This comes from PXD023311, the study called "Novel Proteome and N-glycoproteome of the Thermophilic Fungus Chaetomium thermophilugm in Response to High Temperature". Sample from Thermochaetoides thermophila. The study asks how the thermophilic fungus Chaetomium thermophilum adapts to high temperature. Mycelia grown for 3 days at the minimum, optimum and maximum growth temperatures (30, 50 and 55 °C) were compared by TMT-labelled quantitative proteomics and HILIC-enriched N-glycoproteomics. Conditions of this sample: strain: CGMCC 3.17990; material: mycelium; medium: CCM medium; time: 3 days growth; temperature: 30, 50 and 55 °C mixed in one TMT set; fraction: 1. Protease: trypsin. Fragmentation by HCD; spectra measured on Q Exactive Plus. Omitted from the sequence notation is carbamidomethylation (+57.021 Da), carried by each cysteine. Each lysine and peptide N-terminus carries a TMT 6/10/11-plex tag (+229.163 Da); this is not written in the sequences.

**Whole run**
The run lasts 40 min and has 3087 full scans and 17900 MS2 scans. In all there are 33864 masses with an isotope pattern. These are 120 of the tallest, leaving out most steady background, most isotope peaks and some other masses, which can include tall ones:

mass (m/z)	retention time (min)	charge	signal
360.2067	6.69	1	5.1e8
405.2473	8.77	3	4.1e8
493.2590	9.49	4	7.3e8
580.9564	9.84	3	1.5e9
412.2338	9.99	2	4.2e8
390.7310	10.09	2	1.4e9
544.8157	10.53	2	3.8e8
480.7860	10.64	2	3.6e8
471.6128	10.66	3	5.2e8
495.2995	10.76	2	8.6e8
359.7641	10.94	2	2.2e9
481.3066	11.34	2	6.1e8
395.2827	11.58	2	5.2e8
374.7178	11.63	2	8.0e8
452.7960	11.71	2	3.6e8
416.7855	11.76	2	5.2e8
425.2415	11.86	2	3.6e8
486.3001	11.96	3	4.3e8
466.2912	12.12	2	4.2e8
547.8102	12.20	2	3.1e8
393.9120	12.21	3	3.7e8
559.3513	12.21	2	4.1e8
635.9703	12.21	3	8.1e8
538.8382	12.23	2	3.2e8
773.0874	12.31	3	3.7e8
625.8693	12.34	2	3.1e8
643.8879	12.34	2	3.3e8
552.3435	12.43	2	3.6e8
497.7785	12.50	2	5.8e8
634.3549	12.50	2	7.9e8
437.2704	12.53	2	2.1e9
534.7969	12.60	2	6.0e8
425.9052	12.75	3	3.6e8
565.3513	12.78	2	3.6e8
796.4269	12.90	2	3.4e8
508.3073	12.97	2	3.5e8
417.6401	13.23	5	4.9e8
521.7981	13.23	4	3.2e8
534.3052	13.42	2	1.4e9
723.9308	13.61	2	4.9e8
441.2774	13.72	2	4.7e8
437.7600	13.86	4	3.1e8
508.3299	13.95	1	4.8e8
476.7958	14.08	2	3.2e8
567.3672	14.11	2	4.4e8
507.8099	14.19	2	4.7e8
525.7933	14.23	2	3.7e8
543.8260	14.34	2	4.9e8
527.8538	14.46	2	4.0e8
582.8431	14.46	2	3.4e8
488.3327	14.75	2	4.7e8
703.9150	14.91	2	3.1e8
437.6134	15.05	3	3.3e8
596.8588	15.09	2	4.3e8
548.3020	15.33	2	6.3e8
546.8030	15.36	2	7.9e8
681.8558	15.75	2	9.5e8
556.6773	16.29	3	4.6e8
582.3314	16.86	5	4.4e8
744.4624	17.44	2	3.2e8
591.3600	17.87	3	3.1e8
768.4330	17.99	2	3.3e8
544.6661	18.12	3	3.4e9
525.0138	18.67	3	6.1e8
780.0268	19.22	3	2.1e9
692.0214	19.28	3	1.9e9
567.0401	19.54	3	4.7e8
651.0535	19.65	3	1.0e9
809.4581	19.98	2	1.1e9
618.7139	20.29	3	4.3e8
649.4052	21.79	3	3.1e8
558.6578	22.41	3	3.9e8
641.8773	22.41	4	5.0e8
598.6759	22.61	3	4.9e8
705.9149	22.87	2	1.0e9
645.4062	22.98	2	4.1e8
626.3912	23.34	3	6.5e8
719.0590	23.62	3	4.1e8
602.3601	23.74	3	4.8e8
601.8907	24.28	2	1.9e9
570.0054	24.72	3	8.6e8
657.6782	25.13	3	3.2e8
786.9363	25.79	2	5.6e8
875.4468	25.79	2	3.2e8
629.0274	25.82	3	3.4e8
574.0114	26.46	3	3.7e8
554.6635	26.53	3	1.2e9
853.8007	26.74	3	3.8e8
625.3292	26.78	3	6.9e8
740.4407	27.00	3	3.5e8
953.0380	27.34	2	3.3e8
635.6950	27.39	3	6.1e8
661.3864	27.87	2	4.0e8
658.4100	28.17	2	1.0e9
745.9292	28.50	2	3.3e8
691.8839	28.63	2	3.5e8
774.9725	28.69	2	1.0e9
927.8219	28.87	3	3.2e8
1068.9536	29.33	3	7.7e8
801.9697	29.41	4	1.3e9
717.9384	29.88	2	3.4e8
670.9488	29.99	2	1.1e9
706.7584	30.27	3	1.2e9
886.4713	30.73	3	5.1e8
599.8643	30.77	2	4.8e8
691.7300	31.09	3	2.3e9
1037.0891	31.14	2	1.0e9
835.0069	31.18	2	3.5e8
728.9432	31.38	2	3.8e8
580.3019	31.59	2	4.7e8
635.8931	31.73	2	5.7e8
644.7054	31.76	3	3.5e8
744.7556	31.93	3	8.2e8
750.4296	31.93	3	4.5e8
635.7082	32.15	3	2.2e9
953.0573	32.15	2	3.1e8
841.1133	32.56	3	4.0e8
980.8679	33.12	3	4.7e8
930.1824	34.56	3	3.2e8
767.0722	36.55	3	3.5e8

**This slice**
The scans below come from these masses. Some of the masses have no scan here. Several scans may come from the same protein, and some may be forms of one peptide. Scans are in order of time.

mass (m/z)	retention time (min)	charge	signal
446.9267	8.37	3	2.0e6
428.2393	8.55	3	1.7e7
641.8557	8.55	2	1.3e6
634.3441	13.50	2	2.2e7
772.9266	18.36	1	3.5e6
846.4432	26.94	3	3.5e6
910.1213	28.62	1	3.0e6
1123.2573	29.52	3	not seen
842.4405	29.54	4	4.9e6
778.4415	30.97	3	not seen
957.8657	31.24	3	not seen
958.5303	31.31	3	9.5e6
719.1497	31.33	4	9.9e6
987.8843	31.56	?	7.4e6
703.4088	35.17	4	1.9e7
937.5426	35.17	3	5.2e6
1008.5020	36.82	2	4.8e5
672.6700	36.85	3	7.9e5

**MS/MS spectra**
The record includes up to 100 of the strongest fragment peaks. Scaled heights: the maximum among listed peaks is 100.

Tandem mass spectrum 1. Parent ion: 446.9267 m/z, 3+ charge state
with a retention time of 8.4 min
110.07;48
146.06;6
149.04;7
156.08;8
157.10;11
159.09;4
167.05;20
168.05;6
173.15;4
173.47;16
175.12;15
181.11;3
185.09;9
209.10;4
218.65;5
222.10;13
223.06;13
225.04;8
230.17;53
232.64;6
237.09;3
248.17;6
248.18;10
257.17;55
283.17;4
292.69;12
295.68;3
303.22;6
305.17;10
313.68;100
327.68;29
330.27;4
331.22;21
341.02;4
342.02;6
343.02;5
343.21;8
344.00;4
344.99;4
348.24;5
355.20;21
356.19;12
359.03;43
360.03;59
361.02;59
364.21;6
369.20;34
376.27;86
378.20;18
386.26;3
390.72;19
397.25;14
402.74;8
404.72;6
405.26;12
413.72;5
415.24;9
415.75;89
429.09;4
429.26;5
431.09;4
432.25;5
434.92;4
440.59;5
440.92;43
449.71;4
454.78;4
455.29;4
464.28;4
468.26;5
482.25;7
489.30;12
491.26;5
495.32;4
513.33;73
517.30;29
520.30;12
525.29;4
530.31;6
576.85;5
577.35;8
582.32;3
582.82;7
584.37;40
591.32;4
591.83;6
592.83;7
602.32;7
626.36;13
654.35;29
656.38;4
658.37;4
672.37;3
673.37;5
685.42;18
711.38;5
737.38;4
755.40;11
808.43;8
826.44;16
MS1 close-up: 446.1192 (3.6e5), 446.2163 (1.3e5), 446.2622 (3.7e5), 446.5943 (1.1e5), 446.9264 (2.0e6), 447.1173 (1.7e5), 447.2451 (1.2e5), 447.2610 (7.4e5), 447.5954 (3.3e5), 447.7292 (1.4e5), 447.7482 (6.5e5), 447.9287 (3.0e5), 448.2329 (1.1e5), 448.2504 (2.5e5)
Peak labels:
m/z 110.07: immonium H
m/z 159.09: immonium W
m/z 181.11: internal AH-CO
m/z 209.10: internal AH
m/z 230.17: intact tag
m/z 257.17: y2²⁺
m/z 292.69: y3²⁺
m/z 303.22: a1
m/z 327.68: b3²⁺
m/z 331.22: b1
m/z 343.21: y4²⁺
m/z 369.20: b4-H2O²⁺
m/z 376.27: y1
m/z 378.20: b4²⁺
m/z 402.74: y5-H2O²⁺
m/z 404.72: b5-H2O²⁺
m/z 413.72: b5²⁺
m/z 440.92: prec-H2O³⁺
m/z 482.25: b6²⁺
m/z 489.30: a2
m/z 495.32: y2-H2O
m/z 513.33: y2
m/z 517.30: b2
m/z 584.37: y3
m/z 626.36: a3
m/z 654.35: b3
m/z 685.42: y4
m/z 737.38: b4-H2O
m/z 755.40: b4
m/z 808.43: b5-H2O
m/z 826.44: b5
Interpretation: TWHTAHK (confidence 0.99)
Protein: Urease (CTHT_0060560, G0SF25, Chaetomium thermophilum)

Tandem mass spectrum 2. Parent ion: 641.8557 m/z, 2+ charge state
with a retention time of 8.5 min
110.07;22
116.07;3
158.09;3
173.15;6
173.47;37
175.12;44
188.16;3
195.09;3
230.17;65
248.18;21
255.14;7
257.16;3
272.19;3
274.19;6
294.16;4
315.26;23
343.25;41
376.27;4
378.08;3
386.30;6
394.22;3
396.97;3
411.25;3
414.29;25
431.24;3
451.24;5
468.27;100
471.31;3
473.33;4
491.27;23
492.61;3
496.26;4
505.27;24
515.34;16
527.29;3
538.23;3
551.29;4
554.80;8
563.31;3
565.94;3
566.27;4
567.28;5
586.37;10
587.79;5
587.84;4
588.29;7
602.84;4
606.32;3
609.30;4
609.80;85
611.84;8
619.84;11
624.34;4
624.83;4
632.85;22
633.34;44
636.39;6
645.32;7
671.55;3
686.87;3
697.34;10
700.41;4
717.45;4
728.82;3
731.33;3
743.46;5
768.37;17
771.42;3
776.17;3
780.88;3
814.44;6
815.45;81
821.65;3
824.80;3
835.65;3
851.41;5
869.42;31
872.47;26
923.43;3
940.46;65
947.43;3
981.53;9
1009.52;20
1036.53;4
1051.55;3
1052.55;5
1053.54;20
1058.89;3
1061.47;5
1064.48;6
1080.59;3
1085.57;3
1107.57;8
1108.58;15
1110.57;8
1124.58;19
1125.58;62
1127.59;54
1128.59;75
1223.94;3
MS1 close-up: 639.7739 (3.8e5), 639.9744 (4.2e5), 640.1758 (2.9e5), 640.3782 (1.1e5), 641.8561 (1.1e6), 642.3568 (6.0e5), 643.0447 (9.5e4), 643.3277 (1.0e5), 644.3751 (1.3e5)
Peak labels:
m/z 110.07: immonium H
m/z 158.09: y1-NH3
m/z 175.12: y1
m/z 195.09: internal GH
m/z 230.17: intact tag
m/z 257.16: y2-NH3
m/z 274.19: y2
m/z 294.16: internal GHV
m/z 315.26: a1
m/z 343.25: b1
m/z 386.30: a2
m/z 394.22: y3-NH3
m/z 411.25: y3
m/z 414.29: b2
m/z 451.24: y4-NH3
m/z 468.27: y4
m/z 496.26: b9-H2O²⁺
m/z 505.27: b9²⁺
m/z 515.34: b3
m/z 554.80: b10²⁺
m/z 566.27: y5-NH3
m/z 586.37: b4
m/z 632.85: prec-H2O²⁺
m/z 633.34: prec-NH3²⁺
m/z 697.34: y7
m/z 700.41: b6
m/z 768.37: y8
m/z 815.45: b7
m/z 851.41: y9-H2O
m/z 869.42: y9
m/z 872.47: b8
m/z 923.43: y10-NH3
m/z 940.46: y10
m/z 981.53: a9
m/z 1009.52: b9
m/z 1080.59: a10
m/z 1108.58: b10
Interpretation: LATAGGDGHVR (confidence 0.99)
Protein: Protein HIR (CTHT_0040880, G0SA37, Chaetomium thermophilum)

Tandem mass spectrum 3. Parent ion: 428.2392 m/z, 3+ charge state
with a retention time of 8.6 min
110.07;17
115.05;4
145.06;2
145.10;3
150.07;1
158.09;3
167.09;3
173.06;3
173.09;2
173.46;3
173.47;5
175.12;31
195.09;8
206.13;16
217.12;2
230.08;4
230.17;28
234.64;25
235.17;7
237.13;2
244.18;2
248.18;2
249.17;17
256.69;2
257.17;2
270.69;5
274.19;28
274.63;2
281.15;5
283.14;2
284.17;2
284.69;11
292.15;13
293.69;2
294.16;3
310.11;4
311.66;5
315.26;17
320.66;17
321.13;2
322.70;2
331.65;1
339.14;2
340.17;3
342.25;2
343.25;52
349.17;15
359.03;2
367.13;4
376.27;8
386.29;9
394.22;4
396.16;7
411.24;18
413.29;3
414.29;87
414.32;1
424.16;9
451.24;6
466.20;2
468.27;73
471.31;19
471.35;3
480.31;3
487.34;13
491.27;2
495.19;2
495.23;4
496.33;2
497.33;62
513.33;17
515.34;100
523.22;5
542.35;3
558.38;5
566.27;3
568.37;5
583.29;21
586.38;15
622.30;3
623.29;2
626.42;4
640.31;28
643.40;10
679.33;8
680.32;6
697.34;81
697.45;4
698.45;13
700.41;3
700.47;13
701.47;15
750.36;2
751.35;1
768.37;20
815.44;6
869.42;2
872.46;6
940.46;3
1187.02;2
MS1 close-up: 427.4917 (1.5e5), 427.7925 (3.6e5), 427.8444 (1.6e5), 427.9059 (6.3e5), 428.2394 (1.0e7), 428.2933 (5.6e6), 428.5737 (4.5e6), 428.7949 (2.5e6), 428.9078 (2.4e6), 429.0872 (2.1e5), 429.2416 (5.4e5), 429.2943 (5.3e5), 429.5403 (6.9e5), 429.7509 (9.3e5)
The same neutral mass as scan 2, in a different charge state and at about the same time. Shared peaks include that scan's y1, y2, y3, y4, y7, y8, y9 and y10.
Peak labels:
m/z 110.07: immonium H
m/z 115.05: internal GG
m/z 145.06: internal GD-CO
m/z 145.10: internal AT-CO
m/z 158.09: y1-NH3
m/z 167.09: internal GH-CO
m/z 173.06: internal GD
m/z 173.09: internal AT
m/z 175.12: y1
m/z 195.09: internal GH
m/z 206.13: y3²⁺
m/z 230.08: internal GGD
m/z 230.17: intact tag
m/z 234.64: y4²⁺
m/z 237.13: internal HV
m/z 274.19: y2
m/z 283.14: y5-H2O²⁺
m/z 292.15: y5²⁺
m/z 294.16: internal GHV
m/z 310.11: internal DGH
m/z 311.66: y6-H2O²⁺
m/z 315.26: a1
m/z 320.66: y6²⁺
m/z 340.17: y7-H2O²⁺
m/z 343.25: b1
m/z 349.17: y7²⁺
m/z 367.13: internal GDGH
m/z 386.29: a2
m/z 394.22: y3-NH3
m/z 411.24: y3
m/z 414.29: b2
m/z 451.24: y4-NH3
m/z 468.27: y4
m/z 487.34: a3
m/z 497.33: b3-H2O
m/z 515.34: b3
m/z 558.38: a4
m/z 566.27: y5-NH3
m/z 568.37: b4-H2O
m/z 583.29: y5
m/z 586.38: b4
m/z 622.30: y6-H2O
m/z 623.29: y6-NH3
m/z 640.31: y6
m/z 643.40: b5
m/z 679.33: y7-H2O
m/z 680.32: y7-NH3
m/z 697.34: y7
m/z 700.41: b6
m/z 750.36: y8-H2O
m/z 751.35: y8-NH3
m/z 768.37: y8
m/z 815.44: b7
m/z 869.42: y9
m/z 872.46: b8
m/z 940.46: y10
Interpretation: LATAGGDGHVR (confidence 0.99)
Protein: Protein HIR (CTHT_0040880, G0SA37, Chaetomium thermophilum)

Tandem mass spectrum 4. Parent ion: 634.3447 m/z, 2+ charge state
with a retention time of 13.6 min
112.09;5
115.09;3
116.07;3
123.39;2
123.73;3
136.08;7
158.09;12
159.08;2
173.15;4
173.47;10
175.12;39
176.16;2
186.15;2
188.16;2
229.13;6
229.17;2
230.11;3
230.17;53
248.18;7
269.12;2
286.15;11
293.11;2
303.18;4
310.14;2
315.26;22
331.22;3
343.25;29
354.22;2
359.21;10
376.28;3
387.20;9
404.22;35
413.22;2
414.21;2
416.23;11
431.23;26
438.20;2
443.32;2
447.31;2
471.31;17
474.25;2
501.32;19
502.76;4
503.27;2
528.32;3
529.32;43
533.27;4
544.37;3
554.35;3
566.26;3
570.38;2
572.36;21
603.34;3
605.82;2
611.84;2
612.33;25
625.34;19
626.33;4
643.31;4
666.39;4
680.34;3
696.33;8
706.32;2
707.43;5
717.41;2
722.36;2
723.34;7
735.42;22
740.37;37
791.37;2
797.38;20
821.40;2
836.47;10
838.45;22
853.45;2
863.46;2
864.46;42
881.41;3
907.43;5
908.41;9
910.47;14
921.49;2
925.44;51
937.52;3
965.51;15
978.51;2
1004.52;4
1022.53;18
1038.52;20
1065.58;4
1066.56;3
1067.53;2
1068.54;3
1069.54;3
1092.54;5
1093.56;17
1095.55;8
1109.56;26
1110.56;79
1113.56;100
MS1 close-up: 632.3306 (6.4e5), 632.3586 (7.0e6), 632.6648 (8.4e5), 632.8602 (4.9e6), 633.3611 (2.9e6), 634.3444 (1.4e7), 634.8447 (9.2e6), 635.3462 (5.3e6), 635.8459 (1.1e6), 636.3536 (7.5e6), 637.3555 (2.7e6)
Peak labels:
m/z 112.09: immonium R-NH3
m/z 136.08: immonium Y
m/z 158.09: y1-NH3
m/z 159.08: internal TG
m/z 175.12: y1
m/z 229.13: y2-NH3
m/z 230.11: internal QT
m/z 230.17: intact tag
m/z 286.15: y3-NH3
m/z 293.11: internal YE
m/z 303.18: y3
m/z 315.26: a1
m/z 343.25: b1
m/z 387.20: y4-NH3
m/z 404.22: y4
m/z 443.32: a2
m/z 471.31: b2
m/z 533.27: y5
m/z 544.37: a3
m/z 554.35: b3-H2O
m/z 572.36: b3
m/z 625.34: prec-H2O²⁺
m/z 696.33: y6
m/z 707.43: a4
m/z 717.41: b4-H2O
m/z 735.42: b4
m/z 797.38: y7
m/z 836.47: a5
m/z 864.46: b5
m/z 907.43: y8-H2O
m/z 908.41: y8-NH3
m/z 925.44: y8
m/z 937.52: a6
m/z 965.51: b6
m/z 1004.52: b7-H2O
m/z 1022.53: b7
m/z 1065.58: a8
m/z 1093.56: b8
Interpretation: IQTYETGAR (confidence 0.99)
Protein: Putative antiviral protein (CTHT_0001720, G0RZ51, Chaetomium thermophilum)
Probable second peptide in the scan: EGIPPDQQR (2+), giving b2 416.23, y3 431.23, b3 529.32, y5 643.31, y6 740.37, b6 838.45, y7 853.45, y8 910.47

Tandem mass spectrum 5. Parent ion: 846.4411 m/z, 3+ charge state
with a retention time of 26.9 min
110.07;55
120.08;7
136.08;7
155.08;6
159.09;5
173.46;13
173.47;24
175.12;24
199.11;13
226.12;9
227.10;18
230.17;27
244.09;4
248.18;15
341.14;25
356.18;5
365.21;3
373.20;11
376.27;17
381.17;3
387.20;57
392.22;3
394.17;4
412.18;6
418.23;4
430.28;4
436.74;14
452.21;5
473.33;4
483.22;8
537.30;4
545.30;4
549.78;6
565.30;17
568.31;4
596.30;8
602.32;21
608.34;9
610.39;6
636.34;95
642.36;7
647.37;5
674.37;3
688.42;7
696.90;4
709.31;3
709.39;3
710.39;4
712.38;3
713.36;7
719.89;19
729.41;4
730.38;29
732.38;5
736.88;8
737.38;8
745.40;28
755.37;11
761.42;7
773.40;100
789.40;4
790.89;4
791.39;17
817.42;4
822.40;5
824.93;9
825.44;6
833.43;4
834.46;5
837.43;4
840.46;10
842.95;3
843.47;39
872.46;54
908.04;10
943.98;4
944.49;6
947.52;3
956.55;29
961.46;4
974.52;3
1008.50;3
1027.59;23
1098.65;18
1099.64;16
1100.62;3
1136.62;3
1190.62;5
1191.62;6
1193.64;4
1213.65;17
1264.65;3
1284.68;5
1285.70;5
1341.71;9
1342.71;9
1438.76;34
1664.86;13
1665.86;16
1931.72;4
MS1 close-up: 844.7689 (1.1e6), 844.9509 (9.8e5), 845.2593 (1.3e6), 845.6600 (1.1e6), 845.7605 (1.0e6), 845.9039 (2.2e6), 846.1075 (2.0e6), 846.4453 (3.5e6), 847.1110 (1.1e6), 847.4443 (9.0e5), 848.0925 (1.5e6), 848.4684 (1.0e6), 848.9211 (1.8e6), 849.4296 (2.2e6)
Peak labels:
m/z 110.07: immonium H
m/z 120.08: immonium F
m/z 155.08: internal PG
m/z 175.12: y1
m/z 199.11: internal PE-CO
m/z 226.12: internal PGA
m/z 227.10: internal PE
m/z 230.17: intact tag
m/z 244.09: internal GAD
m/z 341.14: internal PGAD
m/z 381.17: internal PEPG
m/z 387.20: b5²⁺
m/z 412.18: internal PGADA
m/z 418.23: b2
m/z 436.74: b6²⁺
m/z 452.21: internal PEPGA
m/z 483.22: internal PGADAA
m/z 537.30: a3
m/z 545.30: y5
m/z 549.78: b8²⁺
m/z 565.30: b3
m/z 602.32: y6
m/z 608.34: a4
m/z 636.34: b4
m/z 712.38: y7-H2O
m/z 713.36: y7-NH3
m/z 719.89: y15²⁺
m/z 730.38: y7
m/z 745.40: a5
m/z 755.37: b13²⁺
m/z 773.40: b5
m/z 790.89: b14²⁺
m/z 791.39: b14²⁺+i
m/z 843.47: y8
m/z 872.46: b6
m/z 956.55: y9
m/z 1027.59: y10
m/z 1213.65: y12
m/z 1284.68: y13
m/z 1285.70: y13+i
m/z 1341.71: y14
m/z 1342.71: y14+i
m/z 1438.76: y15
m/z 1664.86: y17
m/z 1665.86: y17+i
Interpretation: MGFAHVPEPGADAALIQGAALDR selected as M+1 (confidence 0.99)
Protein: Urease (CTHT_0060560, G0SF25, Chaetomium thermophilum)

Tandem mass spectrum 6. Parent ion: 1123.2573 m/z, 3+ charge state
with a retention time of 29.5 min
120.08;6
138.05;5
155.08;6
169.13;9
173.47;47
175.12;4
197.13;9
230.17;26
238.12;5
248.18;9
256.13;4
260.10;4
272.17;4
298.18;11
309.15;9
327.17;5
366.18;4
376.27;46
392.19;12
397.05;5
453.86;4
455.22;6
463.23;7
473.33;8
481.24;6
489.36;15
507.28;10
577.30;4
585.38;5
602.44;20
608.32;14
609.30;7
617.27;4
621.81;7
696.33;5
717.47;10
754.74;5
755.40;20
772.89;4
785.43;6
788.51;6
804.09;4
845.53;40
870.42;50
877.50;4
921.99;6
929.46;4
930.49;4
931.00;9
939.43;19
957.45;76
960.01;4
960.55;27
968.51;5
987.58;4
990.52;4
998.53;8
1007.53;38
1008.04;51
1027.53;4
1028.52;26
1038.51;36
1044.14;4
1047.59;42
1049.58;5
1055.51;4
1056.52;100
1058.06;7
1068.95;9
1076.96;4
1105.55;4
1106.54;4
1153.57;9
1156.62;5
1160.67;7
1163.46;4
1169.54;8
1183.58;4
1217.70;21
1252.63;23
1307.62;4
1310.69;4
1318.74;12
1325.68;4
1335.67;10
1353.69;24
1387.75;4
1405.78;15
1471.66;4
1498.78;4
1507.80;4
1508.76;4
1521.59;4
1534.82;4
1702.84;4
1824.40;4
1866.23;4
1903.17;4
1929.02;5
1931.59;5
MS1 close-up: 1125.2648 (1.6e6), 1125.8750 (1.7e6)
Peak labels:
m/z 120.08: immonium F
m/z 155.08: internal PG
m/z 169.13: internal VP-CO
m/z 197.13: internal VP
m/z 230.17: intact tag
m/z 238.12: internal TPG-H2O
m/z 256.13: internal TPG
m/z 298.18: internal PVT
m/z 309.15: internal PGPG
m/z 327.17: internal PGTA
m/z 376.27: y1
m/z 455.22: internal PGTAQ
m/z 481.24: internal PGPGTA
m/z 489.36: y2
m/z 507.28: b2
m/z 602.44: y3
m/z 608.32: b3
m/z 717.47: y4
m/z 755.40: b4
m/z 788.51: y5
m/z 845.53: y6
m/z 870.42: b5
m/z 921.99: y17-NH3²⁺
m/z 929.46: a6
m/z 930.49: y17²⁺
m/z 931.00: y17²⁺+i
m/z 939.43: b6-H2O
m/z 957.45: b6
m/z 960.55: y7
m/z 998.53: y19-H2O²⁺
m/z 1007.53: y19²⁺
m/z 1008.04: y19²⁺+i
m/z 1028.52: a7
m/z 1038.51: b7-H2O
m/z 1047.59: y8
m/z 1056.52: b7
m/z 1058.06: y20²⁺
m/z 1153.57: b8
m/z 1160.67: y9
m/z 1217.70: y10
m/z 1252.63: b9
m/z 1318.74: y11
m/z 1325.68: a10
m/z 1335.67: b10-H2O
m/z 1353.69: b10
m/z 1387.75: y12-H2O
m/z 1405.78: y12
Interpretation: NYTFDSVPVTPGPGTAQSTGLSN[Deamidated]GADLLK selected as M+1 (confidence 0.90)
Protein: ribose-phosphate diphosphokinase (CTHT_0004740, G0RXY6, Chaetomium thermophilum)

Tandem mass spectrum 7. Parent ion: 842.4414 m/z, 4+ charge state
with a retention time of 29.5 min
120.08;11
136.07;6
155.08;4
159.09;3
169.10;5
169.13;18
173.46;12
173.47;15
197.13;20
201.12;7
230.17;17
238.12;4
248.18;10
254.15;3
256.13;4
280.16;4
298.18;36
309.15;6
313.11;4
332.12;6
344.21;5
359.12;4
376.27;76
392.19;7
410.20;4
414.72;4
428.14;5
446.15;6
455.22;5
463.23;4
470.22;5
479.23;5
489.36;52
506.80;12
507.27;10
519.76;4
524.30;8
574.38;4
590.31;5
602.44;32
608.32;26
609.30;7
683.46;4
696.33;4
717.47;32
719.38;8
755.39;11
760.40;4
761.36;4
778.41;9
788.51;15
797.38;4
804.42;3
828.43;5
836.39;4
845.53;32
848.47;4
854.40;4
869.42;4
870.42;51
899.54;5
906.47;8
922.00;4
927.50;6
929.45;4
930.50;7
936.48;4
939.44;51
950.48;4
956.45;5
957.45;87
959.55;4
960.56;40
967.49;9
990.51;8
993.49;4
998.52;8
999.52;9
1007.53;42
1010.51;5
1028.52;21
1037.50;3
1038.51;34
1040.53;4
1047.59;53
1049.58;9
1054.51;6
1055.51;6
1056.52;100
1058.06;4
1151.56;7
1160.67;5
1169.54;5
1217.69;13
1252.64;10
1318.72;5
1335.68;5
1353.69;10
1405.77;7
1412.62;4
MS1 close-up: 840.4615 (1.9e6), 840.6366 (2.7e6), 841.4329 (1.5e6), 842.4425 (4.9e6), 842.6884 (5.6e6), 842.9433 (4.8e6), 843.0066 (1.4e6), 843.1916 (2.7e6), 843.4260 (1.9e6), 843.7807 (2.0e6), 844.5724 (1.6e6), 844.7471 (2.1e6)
Peak labels:
m/z 120.08: immonium F
m/z 136.07: immonium Y
m/z 155.08: internal PG
m/z 169.13: internal VP-CO
m/z 197.13: internal VP
m/z 201.12: internal VT
m/z 230.17: intact tag
m/z 238.12: internal TPG-H2O
m/z 256.13: internal TPG
m/z 280.16: internal PVT-H2O
m/z 298.18: internal PVT
m/z 309.15: internal PGPG
m/z 344.21: b1
m/z 359.12: internal N[Deamidated]GAD
m/z 376.27: y1
m/z 410.20: internal PGPGT
m/z 455.22: internal PGTAQ
m/z 489.36: y2
m/z 507.27: b2
m/z 524.30: y8²⁺
m/z 590.31: b3-H2O
m/z 602.44: y3
m/z 608.32: b3
m/z 717.47: y4
m/z 755.39: b4
m/z 788.51: y5
m/z 845.53: y6
m/z 870.42: b5
m/z 929.45: a6
m/z 930.50: y17²⁺
m/z 939.44: b6-H2O
m/z 957.45: b6
m/z 960.56: y7
m/z 998.52: y19-H2O²⁺
m/z 1007.53: y19²⁺
m/z 1028.52: a7
m/z 1038.51: b7-H2O
m/z 1047.59: y8
m/z 1056.52: b7
m/z 1058.06: y20²⁺
m/z 1160.67: y9
m/z 1217.69: y10
m/z 1252.64: b9
m/z 1335.68: b10-H2O
m/z 1353.69: b10
m/z 1405.77: y12
Interpretation: NYTFDSVPVTPGPGTAQSTGLSN[Deamidated]GADLLK (confidence 0.99)
Protein: ribose-phosphate diphosphokinase (CTHT_0004740, G0RXY6, Chaetomium thermophilum)

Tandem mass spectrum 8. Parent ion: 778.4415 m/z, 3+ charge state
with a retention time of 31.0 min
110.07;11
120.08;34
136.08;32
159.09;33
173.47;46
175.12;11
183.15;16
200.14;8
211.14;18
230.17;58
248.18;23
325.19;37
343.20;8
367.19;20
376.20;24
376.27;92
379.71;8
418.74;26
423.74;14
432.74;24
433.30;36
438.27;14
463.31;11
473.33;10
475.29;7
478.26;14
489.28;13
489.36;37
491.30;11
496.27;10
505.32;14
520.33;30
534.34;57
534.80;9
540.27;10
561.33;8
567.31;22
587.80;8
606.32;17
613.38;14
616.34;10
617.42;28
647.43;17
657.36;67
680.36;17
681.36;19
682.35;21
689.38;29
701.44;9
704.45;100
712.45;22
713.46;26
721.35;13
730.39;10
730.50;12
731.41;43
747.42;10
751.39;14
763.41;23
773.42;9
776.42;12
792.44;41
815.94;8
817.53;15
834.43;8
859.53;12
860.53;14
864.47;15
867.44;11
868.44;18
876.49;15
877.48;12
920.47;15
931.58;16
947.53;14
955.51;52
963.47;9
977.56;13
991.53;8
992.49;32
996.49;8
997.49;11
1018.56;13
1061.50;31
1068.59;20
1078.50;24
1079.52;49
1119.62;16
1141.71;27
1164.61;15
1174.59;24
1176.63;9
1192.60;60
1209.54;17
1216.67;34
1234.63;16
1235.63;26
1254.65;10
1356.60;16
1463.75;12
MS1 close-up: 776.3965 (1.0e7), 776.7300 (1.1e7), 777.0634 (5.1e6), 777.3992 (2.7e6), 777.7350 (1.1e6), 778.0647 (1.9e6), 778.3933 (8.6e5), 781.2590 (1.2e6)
Peak labels:
m/z 230.17: intact tag
m/z 325.19: internal PLN
m/z 376.27: y1
m/z 433.30: y2
m/z 438.27: internal LPLN
m/z 534.34: y3
m/z 561.33: b3
m/z 647.43: y4
m/z 689.38: b4
m/z 704.45: y5
m/z 776.42: b5
m/z 817.53: y6
m/z 931.58: y7
m/z 992.49: b7
m/z 1061.50: b8-H2O
m/z 1079.52: b8
m/z 1141.71: y9
m/z 1164.61: a9
m/z 1174.59: b9-H2O
m/z 1192.60: b9
Interpretation: SMLQSTDSLPLNIGITGK (confidence 0.99)
Protein: Urease (CTHT_0060560, G0SF25, Chaetomium thermophilum)

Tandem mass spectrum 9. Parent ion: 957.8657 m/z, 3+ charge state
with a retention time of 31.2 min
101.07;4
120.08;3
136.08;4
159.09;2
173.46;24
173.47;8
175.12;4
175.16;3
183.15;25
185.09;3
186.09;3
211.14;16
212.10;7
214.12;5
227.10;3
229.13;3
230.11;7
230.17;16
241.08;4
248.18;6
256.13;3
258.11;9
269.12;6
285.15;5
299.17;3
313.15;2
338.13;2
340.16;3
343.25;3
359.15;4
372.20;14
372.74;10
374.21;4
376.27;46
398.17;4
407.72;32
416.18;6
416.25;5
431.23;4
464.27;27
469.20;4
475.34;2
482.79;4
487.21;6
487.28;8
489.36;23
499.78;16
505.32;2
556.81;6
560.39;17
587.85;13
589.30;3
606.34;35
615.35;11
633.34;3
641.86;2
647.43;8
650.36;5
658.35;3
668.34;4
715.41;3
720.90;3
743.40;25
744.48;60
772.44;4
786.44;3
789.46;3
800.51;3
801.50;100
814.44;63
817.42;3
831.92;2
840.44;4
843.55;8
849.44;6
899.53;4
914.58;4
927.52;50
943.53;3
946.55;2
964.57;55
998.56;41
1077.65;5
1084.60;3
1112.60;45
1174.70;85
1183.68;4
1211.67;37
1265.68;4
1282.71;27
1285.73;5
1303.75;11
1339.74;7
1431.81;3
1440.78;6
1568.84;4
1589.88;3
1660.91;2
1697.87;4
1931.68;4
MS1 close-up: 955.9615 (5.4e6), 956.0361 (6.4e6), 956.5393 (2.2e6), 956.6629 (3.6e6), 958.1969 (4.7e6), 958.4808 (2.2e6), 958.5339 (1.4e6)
Peak labels:
m/z 101.07: immonium Q
m/z 136.08: immonium Y
m/z 159.09: immonium W
m/z 183.15: internal PI-CO
m/z 185.09: internal PS
m/z 186.09: internal AN
m/z 211.14: internal PI
m/z 212.10: internal TQ-H2O
m/z 214.12: internal NV
m/z 227.10: internal EP
m/z 230.11: internal TQ
m/z 230.17: intact tag
m/z 256.13: internal PSA
m/z 258.11: internal QE
m/z 285.15: internal ANV
m/z 299.17: internal LAN
m/z 313.15: internal GPSA
m/z 359.15: internal TQE
m/z 372.74: y5²⁺
m/z 374.21: internal PIY
m/z 376.27: y1
m/z 416.18: internal GTQE
m/z 416.25: b1
m/z 431.23: internal PIYG
m/z 482.79: y7²⁺
m/z 487.28: b2
m/z 489.36: y2
m/z 560.39: y3
m/z 587.85: y9²⁺
m/z 615.35: b3
m/z 647.43: y4
m/z 715.41: a4
m/z 743.40: b4
m/z 744.48: y5
m/z 786.44: a5
m/z 801.50: y6
m/z 814.44: b5
m/z 899.53: a6
m/z 927.52: b6
m/z 946.55: y7-H2O
m/z 964.57: y7
m/z 998.56: b7
m/z 1077.65: y8
m/z 1112.60: b8
m/z 1174.70: y9
m/z 1183.68: a9
m/z 1211.67: b9
m/z 1265.68: b10-NH3
m/z 1282.71: b10
m/z 1285.73: y10-H2O
m/z 1303.75: y10
m/z 1339.74: b11
m/z 1431.81: y11
m/z 1440.78: b12
m/z 1568.84: b13
m/z 1589.88: y13
m/z 1660.91: y14
m/z 1697.87: b14
Interpretation: WAQQALANVAGTQEPIYGPSAIK (confidence 0.99)
Protein: Survival factor 1 (CTHT_0031420, G0S4L4, Chaetomium thermophilum)

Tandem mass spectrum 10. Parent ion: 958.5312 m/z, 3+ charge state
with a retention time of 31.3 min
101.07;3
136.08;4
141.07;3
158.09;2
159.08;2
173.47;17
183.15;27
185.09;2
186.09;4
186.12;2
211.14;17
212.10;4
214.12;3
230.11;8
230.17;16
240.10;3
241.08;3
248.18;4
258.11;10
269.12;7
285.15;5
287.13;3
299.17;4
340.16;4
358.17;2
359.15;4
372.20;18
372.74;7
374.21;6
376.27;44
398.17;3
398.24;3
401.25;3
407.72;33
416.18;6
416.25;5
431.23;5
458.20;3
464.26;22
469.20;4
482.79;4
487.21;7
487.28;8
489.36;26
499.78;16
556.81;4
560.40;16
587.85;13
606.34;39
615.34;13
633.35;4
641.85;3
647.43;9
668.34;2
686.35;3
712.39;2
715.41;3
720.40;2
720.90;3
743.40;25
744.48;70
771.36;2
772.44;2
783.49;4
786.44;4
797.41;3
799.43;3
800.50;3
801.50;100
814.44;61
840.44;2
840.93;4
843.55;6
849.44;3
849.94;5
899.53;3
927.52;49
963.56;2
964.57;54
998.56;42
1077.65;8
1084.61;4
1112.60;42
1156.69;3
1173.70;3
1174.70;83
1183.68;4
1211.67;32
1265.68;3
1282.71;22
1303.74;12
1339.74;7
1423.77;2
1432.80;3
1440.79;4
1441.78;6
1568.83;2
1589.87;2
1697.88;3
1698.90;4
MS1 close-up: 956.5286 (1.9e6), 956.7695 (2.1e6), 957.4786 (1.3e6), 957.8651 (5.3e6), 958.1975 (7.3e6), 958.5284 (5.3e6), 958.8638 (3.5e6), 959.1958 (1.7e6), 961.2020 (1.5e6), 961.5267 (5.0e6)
Peak labels:
m/z 101.07: immonium Q
m/z 136.08: immonium Y
m/z 141.07: internal GT-H2O
m/z 158.09: internal AN-CO
m/z 159.08: internal GT
m/z 183.15: internal PI-CO
m/z 185.09: internal PS
m/z 186.09: internal AN
m/z 186.12: internal NV-CO
m/z 211.14: internal PI
m/z 212.10: internal TQ-H2O
m/z 214.12: internal NV
m/z 230.11: internal TQ
m/z 230.17: intact tag
m/z 240.10: internal QE-H2O
m/z 258.11: internal QE
m/z 269.12: internal GTQ-H2O
m/z 285.15: internal ANV
m/z 287.13: internal GTQ
m/z 299.17: internal LAN
m/z 358.17: internal AGTQ
m/z 359.15: internal TQE
m/z 372.74: y5²⁺
m/z 374.21: internal PIY
m/z 376.27: y1
m/z 398.24: internal LANV
m/z 401.25: y6²⁺
m/z 416.18: internal GTQE
m/z 416.25: b1
m/z 431.23: internal PIYG
m/z 482.79: y7²⁺
m/z 487.28: b2
m/z 489.36: y2
m/z 560.40: y3
m/z 587.85: y9²⁺
m/z 615.34: b3
m/z 647.43: y4
m/z 715.41: a4
m/z 743.40: b4
m/z 744.48: y5
m/z 783.49: y6-H2O
m/z 786.44: a5
m/z 797.41: b5-NH3
m/z 801.50: y6
m/z 814.44: b5
m/z 899.53: a6
m/z 927.52: b6
m/z 964.57: y7
m/z 998.56: b7
m/z 1077.65: y8
m/z 1084.61: a8
m/z 1112.60: b8
m/z 1156.69: y9-H2O
m/z 1174.70: y9
m/z 1183.68: a9
m/z 1211.67: b9
m/z 1265.68: b10-NH3
m/z 1282.71: b10
m/z 1303.74: y10
m/z 1339.74: b11
m/z 1440.79: b12
m/z 1568.83: b13
m/z 1589.87: y13
m/z 1697.88: b14
Interpretation: WAQQALANVAGTQEPIYGPSAIK selected as M+2 (confidence 0.99)
Protein: Survival factor 1 (CTHT_0031420, G0S4L4, Chaetomium thermophilum)

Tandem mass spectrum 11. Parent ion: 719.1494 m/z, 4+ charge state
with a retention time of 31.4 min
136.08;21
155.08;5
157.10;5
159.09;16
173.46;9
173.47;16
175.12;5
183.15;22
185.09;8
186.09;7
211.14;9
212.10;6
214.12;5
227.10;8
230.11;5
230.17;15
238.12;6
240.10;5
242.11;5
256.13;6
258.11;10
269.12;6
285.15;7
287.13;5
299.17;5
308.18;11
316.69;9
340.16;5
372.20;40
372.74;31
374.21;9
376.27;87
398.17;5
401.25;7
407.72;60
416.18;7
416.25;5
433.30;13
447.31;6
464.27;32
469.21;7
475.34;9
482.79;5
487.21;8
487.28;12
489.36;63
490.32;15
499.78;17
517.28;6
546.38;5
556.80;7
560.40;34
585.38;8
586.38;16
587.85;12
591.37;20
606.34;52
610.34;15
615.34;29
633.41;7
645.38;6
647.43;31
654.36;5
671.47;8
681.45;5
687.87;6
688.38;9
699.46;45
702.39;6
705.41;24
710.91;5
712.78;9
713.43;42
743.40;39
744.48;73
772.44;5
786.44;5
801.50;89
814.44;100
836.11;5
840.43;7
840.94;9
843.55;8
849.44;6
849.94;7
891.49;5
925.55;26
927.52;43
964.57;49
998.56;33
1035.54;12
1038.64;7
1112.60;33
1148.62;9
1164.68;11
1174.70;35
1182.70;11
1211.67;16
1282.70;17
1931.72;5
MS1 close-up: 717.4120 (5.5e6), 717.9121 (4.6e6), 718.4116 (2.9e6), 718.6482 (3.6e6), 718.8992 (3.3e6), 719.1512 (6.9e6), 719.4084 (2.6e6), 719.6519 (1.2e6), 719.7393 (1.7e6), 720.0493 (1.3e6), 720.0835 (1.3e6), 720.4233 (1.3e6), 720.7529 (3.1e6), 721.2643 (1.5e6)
Peak labels:
m/z 136.08: immonium Y
m/z 155.08: internal GP
m/z 157.10: internal PS-CO
m/z 159.09: immonium W
m/z 183.15: internal PI-CO
m/z 185.09: internal PS
m/z 186.09: internal AN
m/z 211.14: internal PI
m/z 212.10: internal TQ-H2O
m/z 214.12: internal NV
m/z 227.10: internal EP
m/z 230.11: internal TQ
m/z 230.17: intact tag
m/z 238.12: internal PSA-H2O
m/z 240.10: internal QE-H2O
m/z 242.11: internal GPS
m/z 256.13: internal PSA
m/z 258.11: internal QE
m/z 269.12: internal GTQ-H2O
m/z 285.15: internal ANV
m/z 287.13: internal GTQ
m/z 299.17: internal LAN
m/z 372.74: y5²⁺
m/z 374.21: internal PIY
m/z 376.27: y1
m/z 401.25: y6²⁺
m/z 416.18: internal GTQE
m/z 416.25: b1
m/z 482.79: y7²⁺
m/z 487.28: b2
m/z 489.36: y2
m/z 560.40: y3
m/z 587.85: y9²⁺
m/z 615.34: b3
m/z 647.43: y4
m/z 743.40: b4
m/z 744.48: y5
m/z 786.44: a5
m/z 801.50: y6
m/z 814.44: b5
m/z 927.52: b6
m/z 964.57: y7
m/z 998.56: b7
m/z 1112.60: b8
m/z 1174.70: y9
m/z 1211.67: b9
m/z 1282.70: b10
Interpretation: WAQQALANVAGTQEPIYGPSAIK selected as M+2 (confidence 0.99)
Protein: Survival factor 1 (CTHT_0031420, G0S4L4, Chaetomium thermophilum)

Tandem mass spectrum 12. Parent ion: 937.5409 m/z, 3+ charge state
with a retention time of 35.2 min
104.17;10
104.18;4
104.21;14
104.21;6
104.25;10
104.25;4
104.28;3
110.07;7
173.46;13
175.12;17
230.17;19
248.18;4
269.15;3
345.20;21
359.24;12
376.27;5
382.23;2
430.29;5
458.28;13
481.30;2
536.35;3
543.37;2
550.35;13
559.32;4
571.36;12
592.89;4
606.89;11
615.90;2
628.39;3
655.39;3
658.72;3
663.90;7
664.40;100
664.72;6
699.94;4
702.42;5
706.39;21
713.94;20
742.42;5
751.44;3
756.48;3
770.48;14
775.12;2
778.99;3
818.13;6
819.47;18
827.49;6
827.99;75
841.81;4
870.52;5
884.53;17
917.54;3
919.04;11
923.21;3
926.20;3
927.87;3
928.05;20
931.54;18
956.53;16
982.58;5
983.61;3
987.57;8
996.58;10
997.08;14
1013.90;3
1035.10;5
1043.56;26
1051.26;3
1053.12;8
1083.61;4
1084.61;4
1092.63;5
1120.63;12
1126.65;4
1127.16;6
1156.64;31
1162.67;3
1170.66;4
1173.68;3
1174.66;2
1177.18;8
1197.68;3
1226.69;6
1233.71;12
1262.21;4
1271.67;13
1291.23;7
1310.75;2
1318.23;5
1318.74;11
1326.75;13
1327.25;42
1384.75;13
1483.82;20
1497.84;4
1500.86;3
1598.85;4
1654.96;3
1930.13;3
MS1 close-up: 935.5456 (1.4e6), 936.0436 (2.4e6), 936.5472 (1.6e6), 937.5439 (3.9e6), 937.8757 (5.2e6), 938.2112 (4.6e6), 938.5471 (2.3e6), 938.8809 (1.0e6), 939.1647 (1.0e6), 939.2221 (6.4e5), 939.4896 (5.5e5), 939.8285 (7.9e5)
Peak labels:
m/z 110.07: immonium H
m/z 175.12: y1
m/z 230.17: intact tag
m/z 345.20: b1
m/z 359.24: y3
m/z 430.29: a2
m/z 458.28: b2
m/z 543.37: a3
m/z 550.35: b6²⁺
m/z 559.32: y5
m/z 571.36: b3
m/z 606.89: b7²⁺
m/z 628.39: b4
m/z 655.39: b8-H2O²⁺
m/z 664.40: b8²⁺
m/z 706.39: y6
m/z 713.94: b9²⁺
m/z 742.42: b5
m/z 770.48: b10²⁺
m/z 819.47: y7
m/z 827.99: b11²⁺
m/z 884.53: b12²⁺
m/z 919.04: b13-H2O²⁺
m/z 928.05: b13²⁺
m/z 931.54: prec-H2O³⁺
m/z 956.53: y8
m/z 987.57: b14-H2O²⁺
m/z 996.58: b14²⁺
m/z 997.08: b14²⁺+i
m/z 1035.10: y16²⁺
m/z 1043.56: y9
m/z 1053.12: b15²⁺
m/z 1083.61: y17-NH3²⁺
m/z 1120.63: y18²⁺
m/z 1126.65: b16²⁺
m/z 1156.64: y10
m/z 1177.18: y19²⁺
m/z 1226.69: b18²⁺
m/z 1233.71: y20²⁺
m/z 1262.21: b19²⁺
m/z 1271.67: y11
m/z 1318.74: b20²⁺
m/z 1384.75: y12
m/z 1483.82: y13
m/z 1598.85: y14
m/z 1654.96: b11
Interpretation: DLLGNKLDVLDISHIFAEAIR (confidence 0.99)
Protein: ribose-phosphate diphosphokinase (CTHT_0004740, G0RXY6, Chaetomium thermophilum)

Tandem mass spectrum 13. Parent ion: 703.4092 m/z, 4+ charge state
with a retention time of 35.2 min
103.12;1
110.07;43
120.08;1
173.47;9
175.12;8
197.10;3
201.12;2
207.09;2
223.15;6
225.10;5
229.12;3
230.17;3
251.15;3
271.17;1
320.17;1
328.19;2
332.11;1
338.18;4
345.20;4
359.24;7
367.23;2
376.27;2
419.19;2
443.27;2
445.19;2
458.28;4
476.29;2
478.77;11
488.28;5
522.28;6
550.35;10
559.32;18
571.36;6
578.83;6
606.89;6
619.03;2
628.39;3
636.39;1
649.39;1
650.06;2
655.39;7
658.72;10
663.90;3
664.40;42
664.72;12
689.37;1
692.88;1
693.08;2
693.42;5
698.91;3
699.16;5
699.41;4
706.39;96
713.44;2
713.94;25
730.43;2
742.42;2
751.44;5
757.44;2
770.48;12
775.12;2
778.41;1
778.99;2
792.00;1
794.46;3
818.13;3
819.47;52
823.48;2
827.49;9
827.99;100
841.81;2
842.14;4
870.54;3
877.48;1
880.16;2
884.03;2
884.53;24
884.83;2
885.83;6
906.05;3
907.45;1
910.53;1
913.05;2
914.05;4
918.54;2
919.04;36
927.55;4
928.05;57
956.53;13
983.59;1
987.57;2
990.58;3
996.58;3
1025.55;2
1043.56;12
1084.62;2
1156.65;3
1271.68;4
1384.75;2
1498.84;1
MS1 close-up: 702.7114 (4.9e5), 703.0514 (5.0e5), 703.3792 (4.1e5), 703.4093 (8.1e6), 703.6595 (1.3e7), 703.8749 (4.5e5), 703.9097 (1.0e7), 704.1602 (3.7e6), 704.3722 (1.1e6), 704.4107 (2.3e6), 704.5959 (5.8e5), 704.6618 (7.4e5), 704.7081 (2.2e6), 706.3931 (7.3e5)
Same neutral mass as scan 12, at another charge and at about the same time. Shared peaks include that scan's y5, y6, y7, y8, y9, y10, y11 and y12.
Peak labels:
m/z 110.07: immonium H
m/z 120.08: immonium F
m/z 175.12: y1
m/z 197.10: internal SH-CO
m/z 201.12: internal IS
m/z 207.09: internal SH-H2O
m/z 223.15: internal HI-CO
m/z 225.10: internal SH
m/z 229.12: internal LD
m/z 230.17: intact tag
m/z 251.15: internal HI
m/z 271.17: y2-NH3
m/z 320.17: internal ISH-H2O
m/z 328.19: internal LDV
m/z 338.18: internal ISH
m/z 345.20: b1
m/z 359.24: y3
m/z 419.19: internal FAEA
m/z 458.28: b2
m/z 478.77: y8²⁺
m/z 488.28: y4
m/z 522.28: y9²⁺
m/z 550.35: b6²⁺
m/z 559.32: y5
m/z 571.36: b3
m/z 578.83: y10²⁺
m/z 606.89: b7²⁺
m/z 628.39: b4
m/z 655.39: b8-H2O²⁺
m/z 664.40: b8²⁺
m/z 664.72: b14³⁺
m/z 692.88: y12²⁺
m/z 698.91: prec-H2O⁴⁺
m/z 699.16: prec-NH3⁴⁺
m/z 699.41: prec-NH3⁴⁺+i
m/z 706.39: y6
m/z 713.94: b9²⁺
m/z 742.42: b5
m/z 751.44: b16³⁺
m/z 770.48: b10²⁺
m/z 775.12: b17³⁺
m/z 818.13: b18³⁺
m/z 819.47: y7
m/z 827.99: b11²⁺
m/z 841.81: b19³⁺
m/z 842.14: b19³⁺+i
m/z 884.53: b12²⁺
m/z 919.04: b13-H2O²⁺
m/z 928.05: b13²⁺
m/z 956.53: y8
m/z 987.57: b14-H2O²⁺
m/z 996.58: b14²⁺
m/z 1025.55: y9-H2O
m/z 1043.56: y9
m/z 1156.65: y10
m/z 1271.68: y11
m/z 1384.75: y12
Interpretation: DLLGNKLDVLDISHIFAEAIR (confidence 0.99)
Protein: ribose-phosphate diphosphokinase (CTHT_0004740, G0RXY6, Chaetomium thermophilum)

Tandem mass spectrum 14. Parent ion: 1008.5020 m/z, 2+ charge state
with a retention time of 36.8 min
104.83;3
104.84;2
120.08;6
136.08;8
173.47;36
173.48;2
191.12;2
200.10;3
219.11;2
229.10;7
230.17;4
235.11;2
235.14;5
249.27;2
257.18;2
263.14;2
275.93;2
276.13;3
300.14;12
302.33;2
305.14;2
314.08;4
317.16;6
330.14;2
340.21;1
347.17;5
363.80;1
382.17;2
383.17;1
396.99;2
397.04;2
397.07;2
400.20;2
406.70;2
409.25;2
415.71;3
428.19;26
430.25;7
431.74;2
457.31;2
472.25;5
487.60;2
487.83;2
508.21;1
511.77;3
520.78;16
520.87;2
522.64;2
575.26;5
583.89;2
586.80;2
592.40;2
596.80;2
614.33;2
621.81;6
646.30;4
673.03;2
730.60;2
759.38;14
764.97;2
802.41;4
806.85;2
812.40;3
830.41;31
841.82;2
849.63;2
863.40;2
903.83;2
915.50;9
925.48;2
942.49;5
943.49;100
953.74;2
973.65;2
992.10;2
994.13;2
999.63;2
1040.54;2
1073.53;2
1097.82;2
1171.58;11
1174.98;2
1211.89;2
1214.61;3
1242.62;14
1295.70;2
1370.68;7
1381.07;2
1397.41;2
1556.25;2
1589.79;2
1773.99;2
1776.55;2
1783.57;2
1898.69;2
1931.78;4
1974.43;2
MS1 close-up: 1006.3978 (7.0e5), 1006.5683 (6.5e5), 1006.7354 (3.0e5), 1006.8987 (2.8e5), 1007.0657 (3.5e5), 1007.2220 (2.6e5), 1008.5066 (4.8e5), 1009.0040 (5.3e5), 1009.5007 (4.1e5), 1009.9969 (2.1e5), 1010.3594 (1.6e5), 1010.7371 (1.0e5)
Peak labels:
m/z 120.08: immonium F
m/z 136.08: immonium Y
m/z 230.17: intact tag
m/z 300.14: internal PMA
m/z 347.17: internal AQF
m/z 382.17: internal FAY
m/z 428.19: internal PMAQ
m/z 430.25: b2
m/z 575.26: internal PMAQF
m/z 614.33: b4
m/z 646.30: internal PMAQFA
m/z 802.41: a6
m/z 812.40: b6-H2O
m/z 830.41: b6
m/z 915.50: a7
m/z 925.48: b7-H2O
m/z 943.49: b7
m/z 1040.54: b8
m/z 1171.58: b9
m/z 1242.62: b10
m/z 1370.68: b11
Interpretation: AEPSSELPMAQFAYVF (confidence 0.99)
Protein: Urease (CTHT_0060560, G0SF25, Chaetomium thermophilum)

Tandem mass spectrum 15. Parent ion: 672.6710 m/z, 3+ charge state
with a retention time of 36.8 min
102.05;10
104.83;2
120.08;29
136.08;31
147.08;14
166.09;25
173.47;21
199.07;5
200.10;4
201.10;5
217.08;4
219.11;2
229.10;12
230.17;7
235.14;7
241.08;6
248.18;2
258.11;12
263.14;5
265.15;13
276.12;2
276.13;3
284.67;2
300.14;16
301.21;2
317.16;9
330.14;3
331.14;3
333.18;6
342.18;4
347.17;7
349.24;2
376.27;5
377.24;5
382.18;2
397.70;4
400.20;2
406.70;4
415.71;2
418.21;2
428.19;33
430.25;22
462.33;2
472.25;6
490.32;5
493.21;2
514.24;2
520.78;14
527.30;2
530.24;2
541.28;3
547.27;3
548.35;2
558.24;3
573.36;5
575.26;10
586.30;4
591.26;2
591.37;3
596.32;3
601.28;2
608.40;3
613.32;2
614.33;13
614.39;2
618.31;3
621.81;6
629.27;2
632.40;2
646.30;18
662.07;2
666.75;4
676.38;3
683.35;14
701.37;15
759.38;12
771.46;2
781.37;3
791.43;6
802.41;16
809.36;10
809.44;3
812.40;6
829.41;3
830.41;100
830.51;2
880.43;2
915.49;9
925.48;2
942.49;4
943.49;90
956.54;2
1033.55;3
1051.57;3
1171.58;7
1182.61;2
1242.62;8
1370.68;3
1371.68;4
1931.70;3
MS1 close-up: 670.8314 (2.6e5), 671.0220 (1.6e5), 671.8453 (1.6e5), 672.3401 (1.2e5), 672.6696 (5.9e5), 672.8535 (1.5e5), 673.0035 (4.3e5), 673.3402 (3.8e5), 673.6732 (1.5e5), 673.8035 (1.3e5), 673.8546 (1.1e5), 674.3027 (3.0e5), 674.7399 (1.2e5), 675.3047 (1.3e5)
Same neutral mass as scan 14, in a different charge state and at about the same time. The peaks in common include that scan's b2, b4, b6, b7, b9, b10 and b11.
Peak labels:
m/z 102.05: immonium E
m/z 120.08: immonium F
m/z 136.08: immonium Y
m/z 166.09: y1
m/z 199.07: internal SE-H2O
m/z 200.10: internal AQ
m/z 201.10: internal PM-CO
m/z 217.08: internal SE
m/z 219.11: internal FA
m/z 229.10: internal PM
m/z 230.17: intact tag
m/z 235.14: internal YV-CO
m/z 263.14: internal YV
m/z 265.15: y2
m/z 276.13: internal QF
m/z 300.14: internal PMA
m/z 301.21: b1
m/z 331.14: internal MAQ
m/z 347.17: internal AQF
m/z 382.18: internal FAY
m/z 418.21: internal AQFA
m/z 428.19: internal PMAQ
m/z 430.25: b2
m/z 527.30: b3
m/z 575.26: internal PMAQF
m/z 596.32: b4-H2O
m/z 614.33: b4
m/z 646.30: internal PMAQFA
m/z 683.35: b5-H2O
m/z 701.37: b5
m/z 802.41: a6
m/z 812.40: b6-H2O
m/z 830.41: b6
m/z 915.49: a7
m/z 925.48: b7-H2O
m/z 943.49: b7
m/z 1171.58: b9
m/z 1242.62: b10
m/z 1370.68: b11
m/z 1371.68: b11+i
Interpretation: AEPSSELPMAQFAYVF (confidence 0.99)
Protein: Urease (CTHT_0060560, G0SF25, Chaetomium thermophilum)

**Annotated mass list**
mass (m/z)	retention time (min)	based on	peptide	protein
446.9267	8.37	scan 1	TWHTAHK	Urease (G0SF25)
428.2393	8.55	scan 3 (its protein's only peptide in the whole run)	LATAGGDGHVR	Protein HIR (G0SA37) (rests on one peptide)
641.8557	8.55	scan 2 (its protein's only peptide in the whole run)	LATAGGDGHVR	Protein HIR (G0SA37) (rests on one peptide)
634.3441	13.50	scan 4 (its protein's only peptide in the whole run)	IQTYETGAR	Putative antiviral protein (G0RZ51) (rests on one peptide)
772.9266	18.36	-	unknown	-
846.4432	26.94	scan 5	MGFAHVPEPGADAALIQGAALDR selected as M+1	Urease (G0SF25)
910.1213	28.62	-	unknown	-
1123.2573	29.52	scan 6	NYTFDSVPVTPGPGTAQSTGLSN[Deamidated]GADLLK selected as M+1	ribose-phosphate diphosphokinase (G0RXY6)
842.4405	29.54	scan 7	NYTFDSVPVTPGPGTAQSTGLSN[Deamidated]GADLLK	ribose-phosphate diphosphokinase (G0RXY6)
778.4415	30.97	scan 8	SMLQSTDSLPLNIGITGK	Urease (G0SF25)
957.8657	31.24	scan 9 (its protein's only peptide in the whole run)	WAQQALANVAGTQEPIYGPSAIK	Survival factor 1 (G0S4L4) (rests on one peptide)
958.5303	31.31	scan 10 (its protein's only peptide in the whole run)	WAQQALANVAGTQEPIYGPSAIK selected as M+2	Survival factor 1 (G0S4L4) (rests on one peptide)
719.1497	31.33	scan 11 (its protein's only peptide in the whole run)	WAQQALANVAGTQEPIYGPSAIK selected as M+2	Survival factor 1 (G0S4L4) (rests on one peptide)
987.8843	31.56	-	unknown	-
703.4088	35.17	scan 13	DLLGNKLDVLDISHIFAEAIR	ribose-phosphate diphosphokinase (G0RXY6)
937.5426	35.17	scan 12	DLLGNKLDVLDISHIFAEAIR	ribose-phosphate diphosphokinase (G0RXY6)
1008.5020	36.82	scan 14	AEPSSELPMAQFAYVF	Urease (G0SF25)
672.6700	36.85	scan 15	AEPSSELPMAQFAYVF	Urease (G0SF25)

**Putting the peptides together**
- Scans 1, 5, 8, 14 and 15: 4 peptides of Urease (CTHT_0060560, G0SF25, Chaetomium thermophilum). These scans cover residues 255-277, 453-470, 648-654 and 825-840 of its 840 residues.
- Scans 6, 7, 12 and 13: 2 peptides of ribose-phosphate diphosphokinase (CTHT_0004740, G0RXY6, Chaetomium thermophilum). These scans cover residues 125-153 and 400-420 of its 435 residues.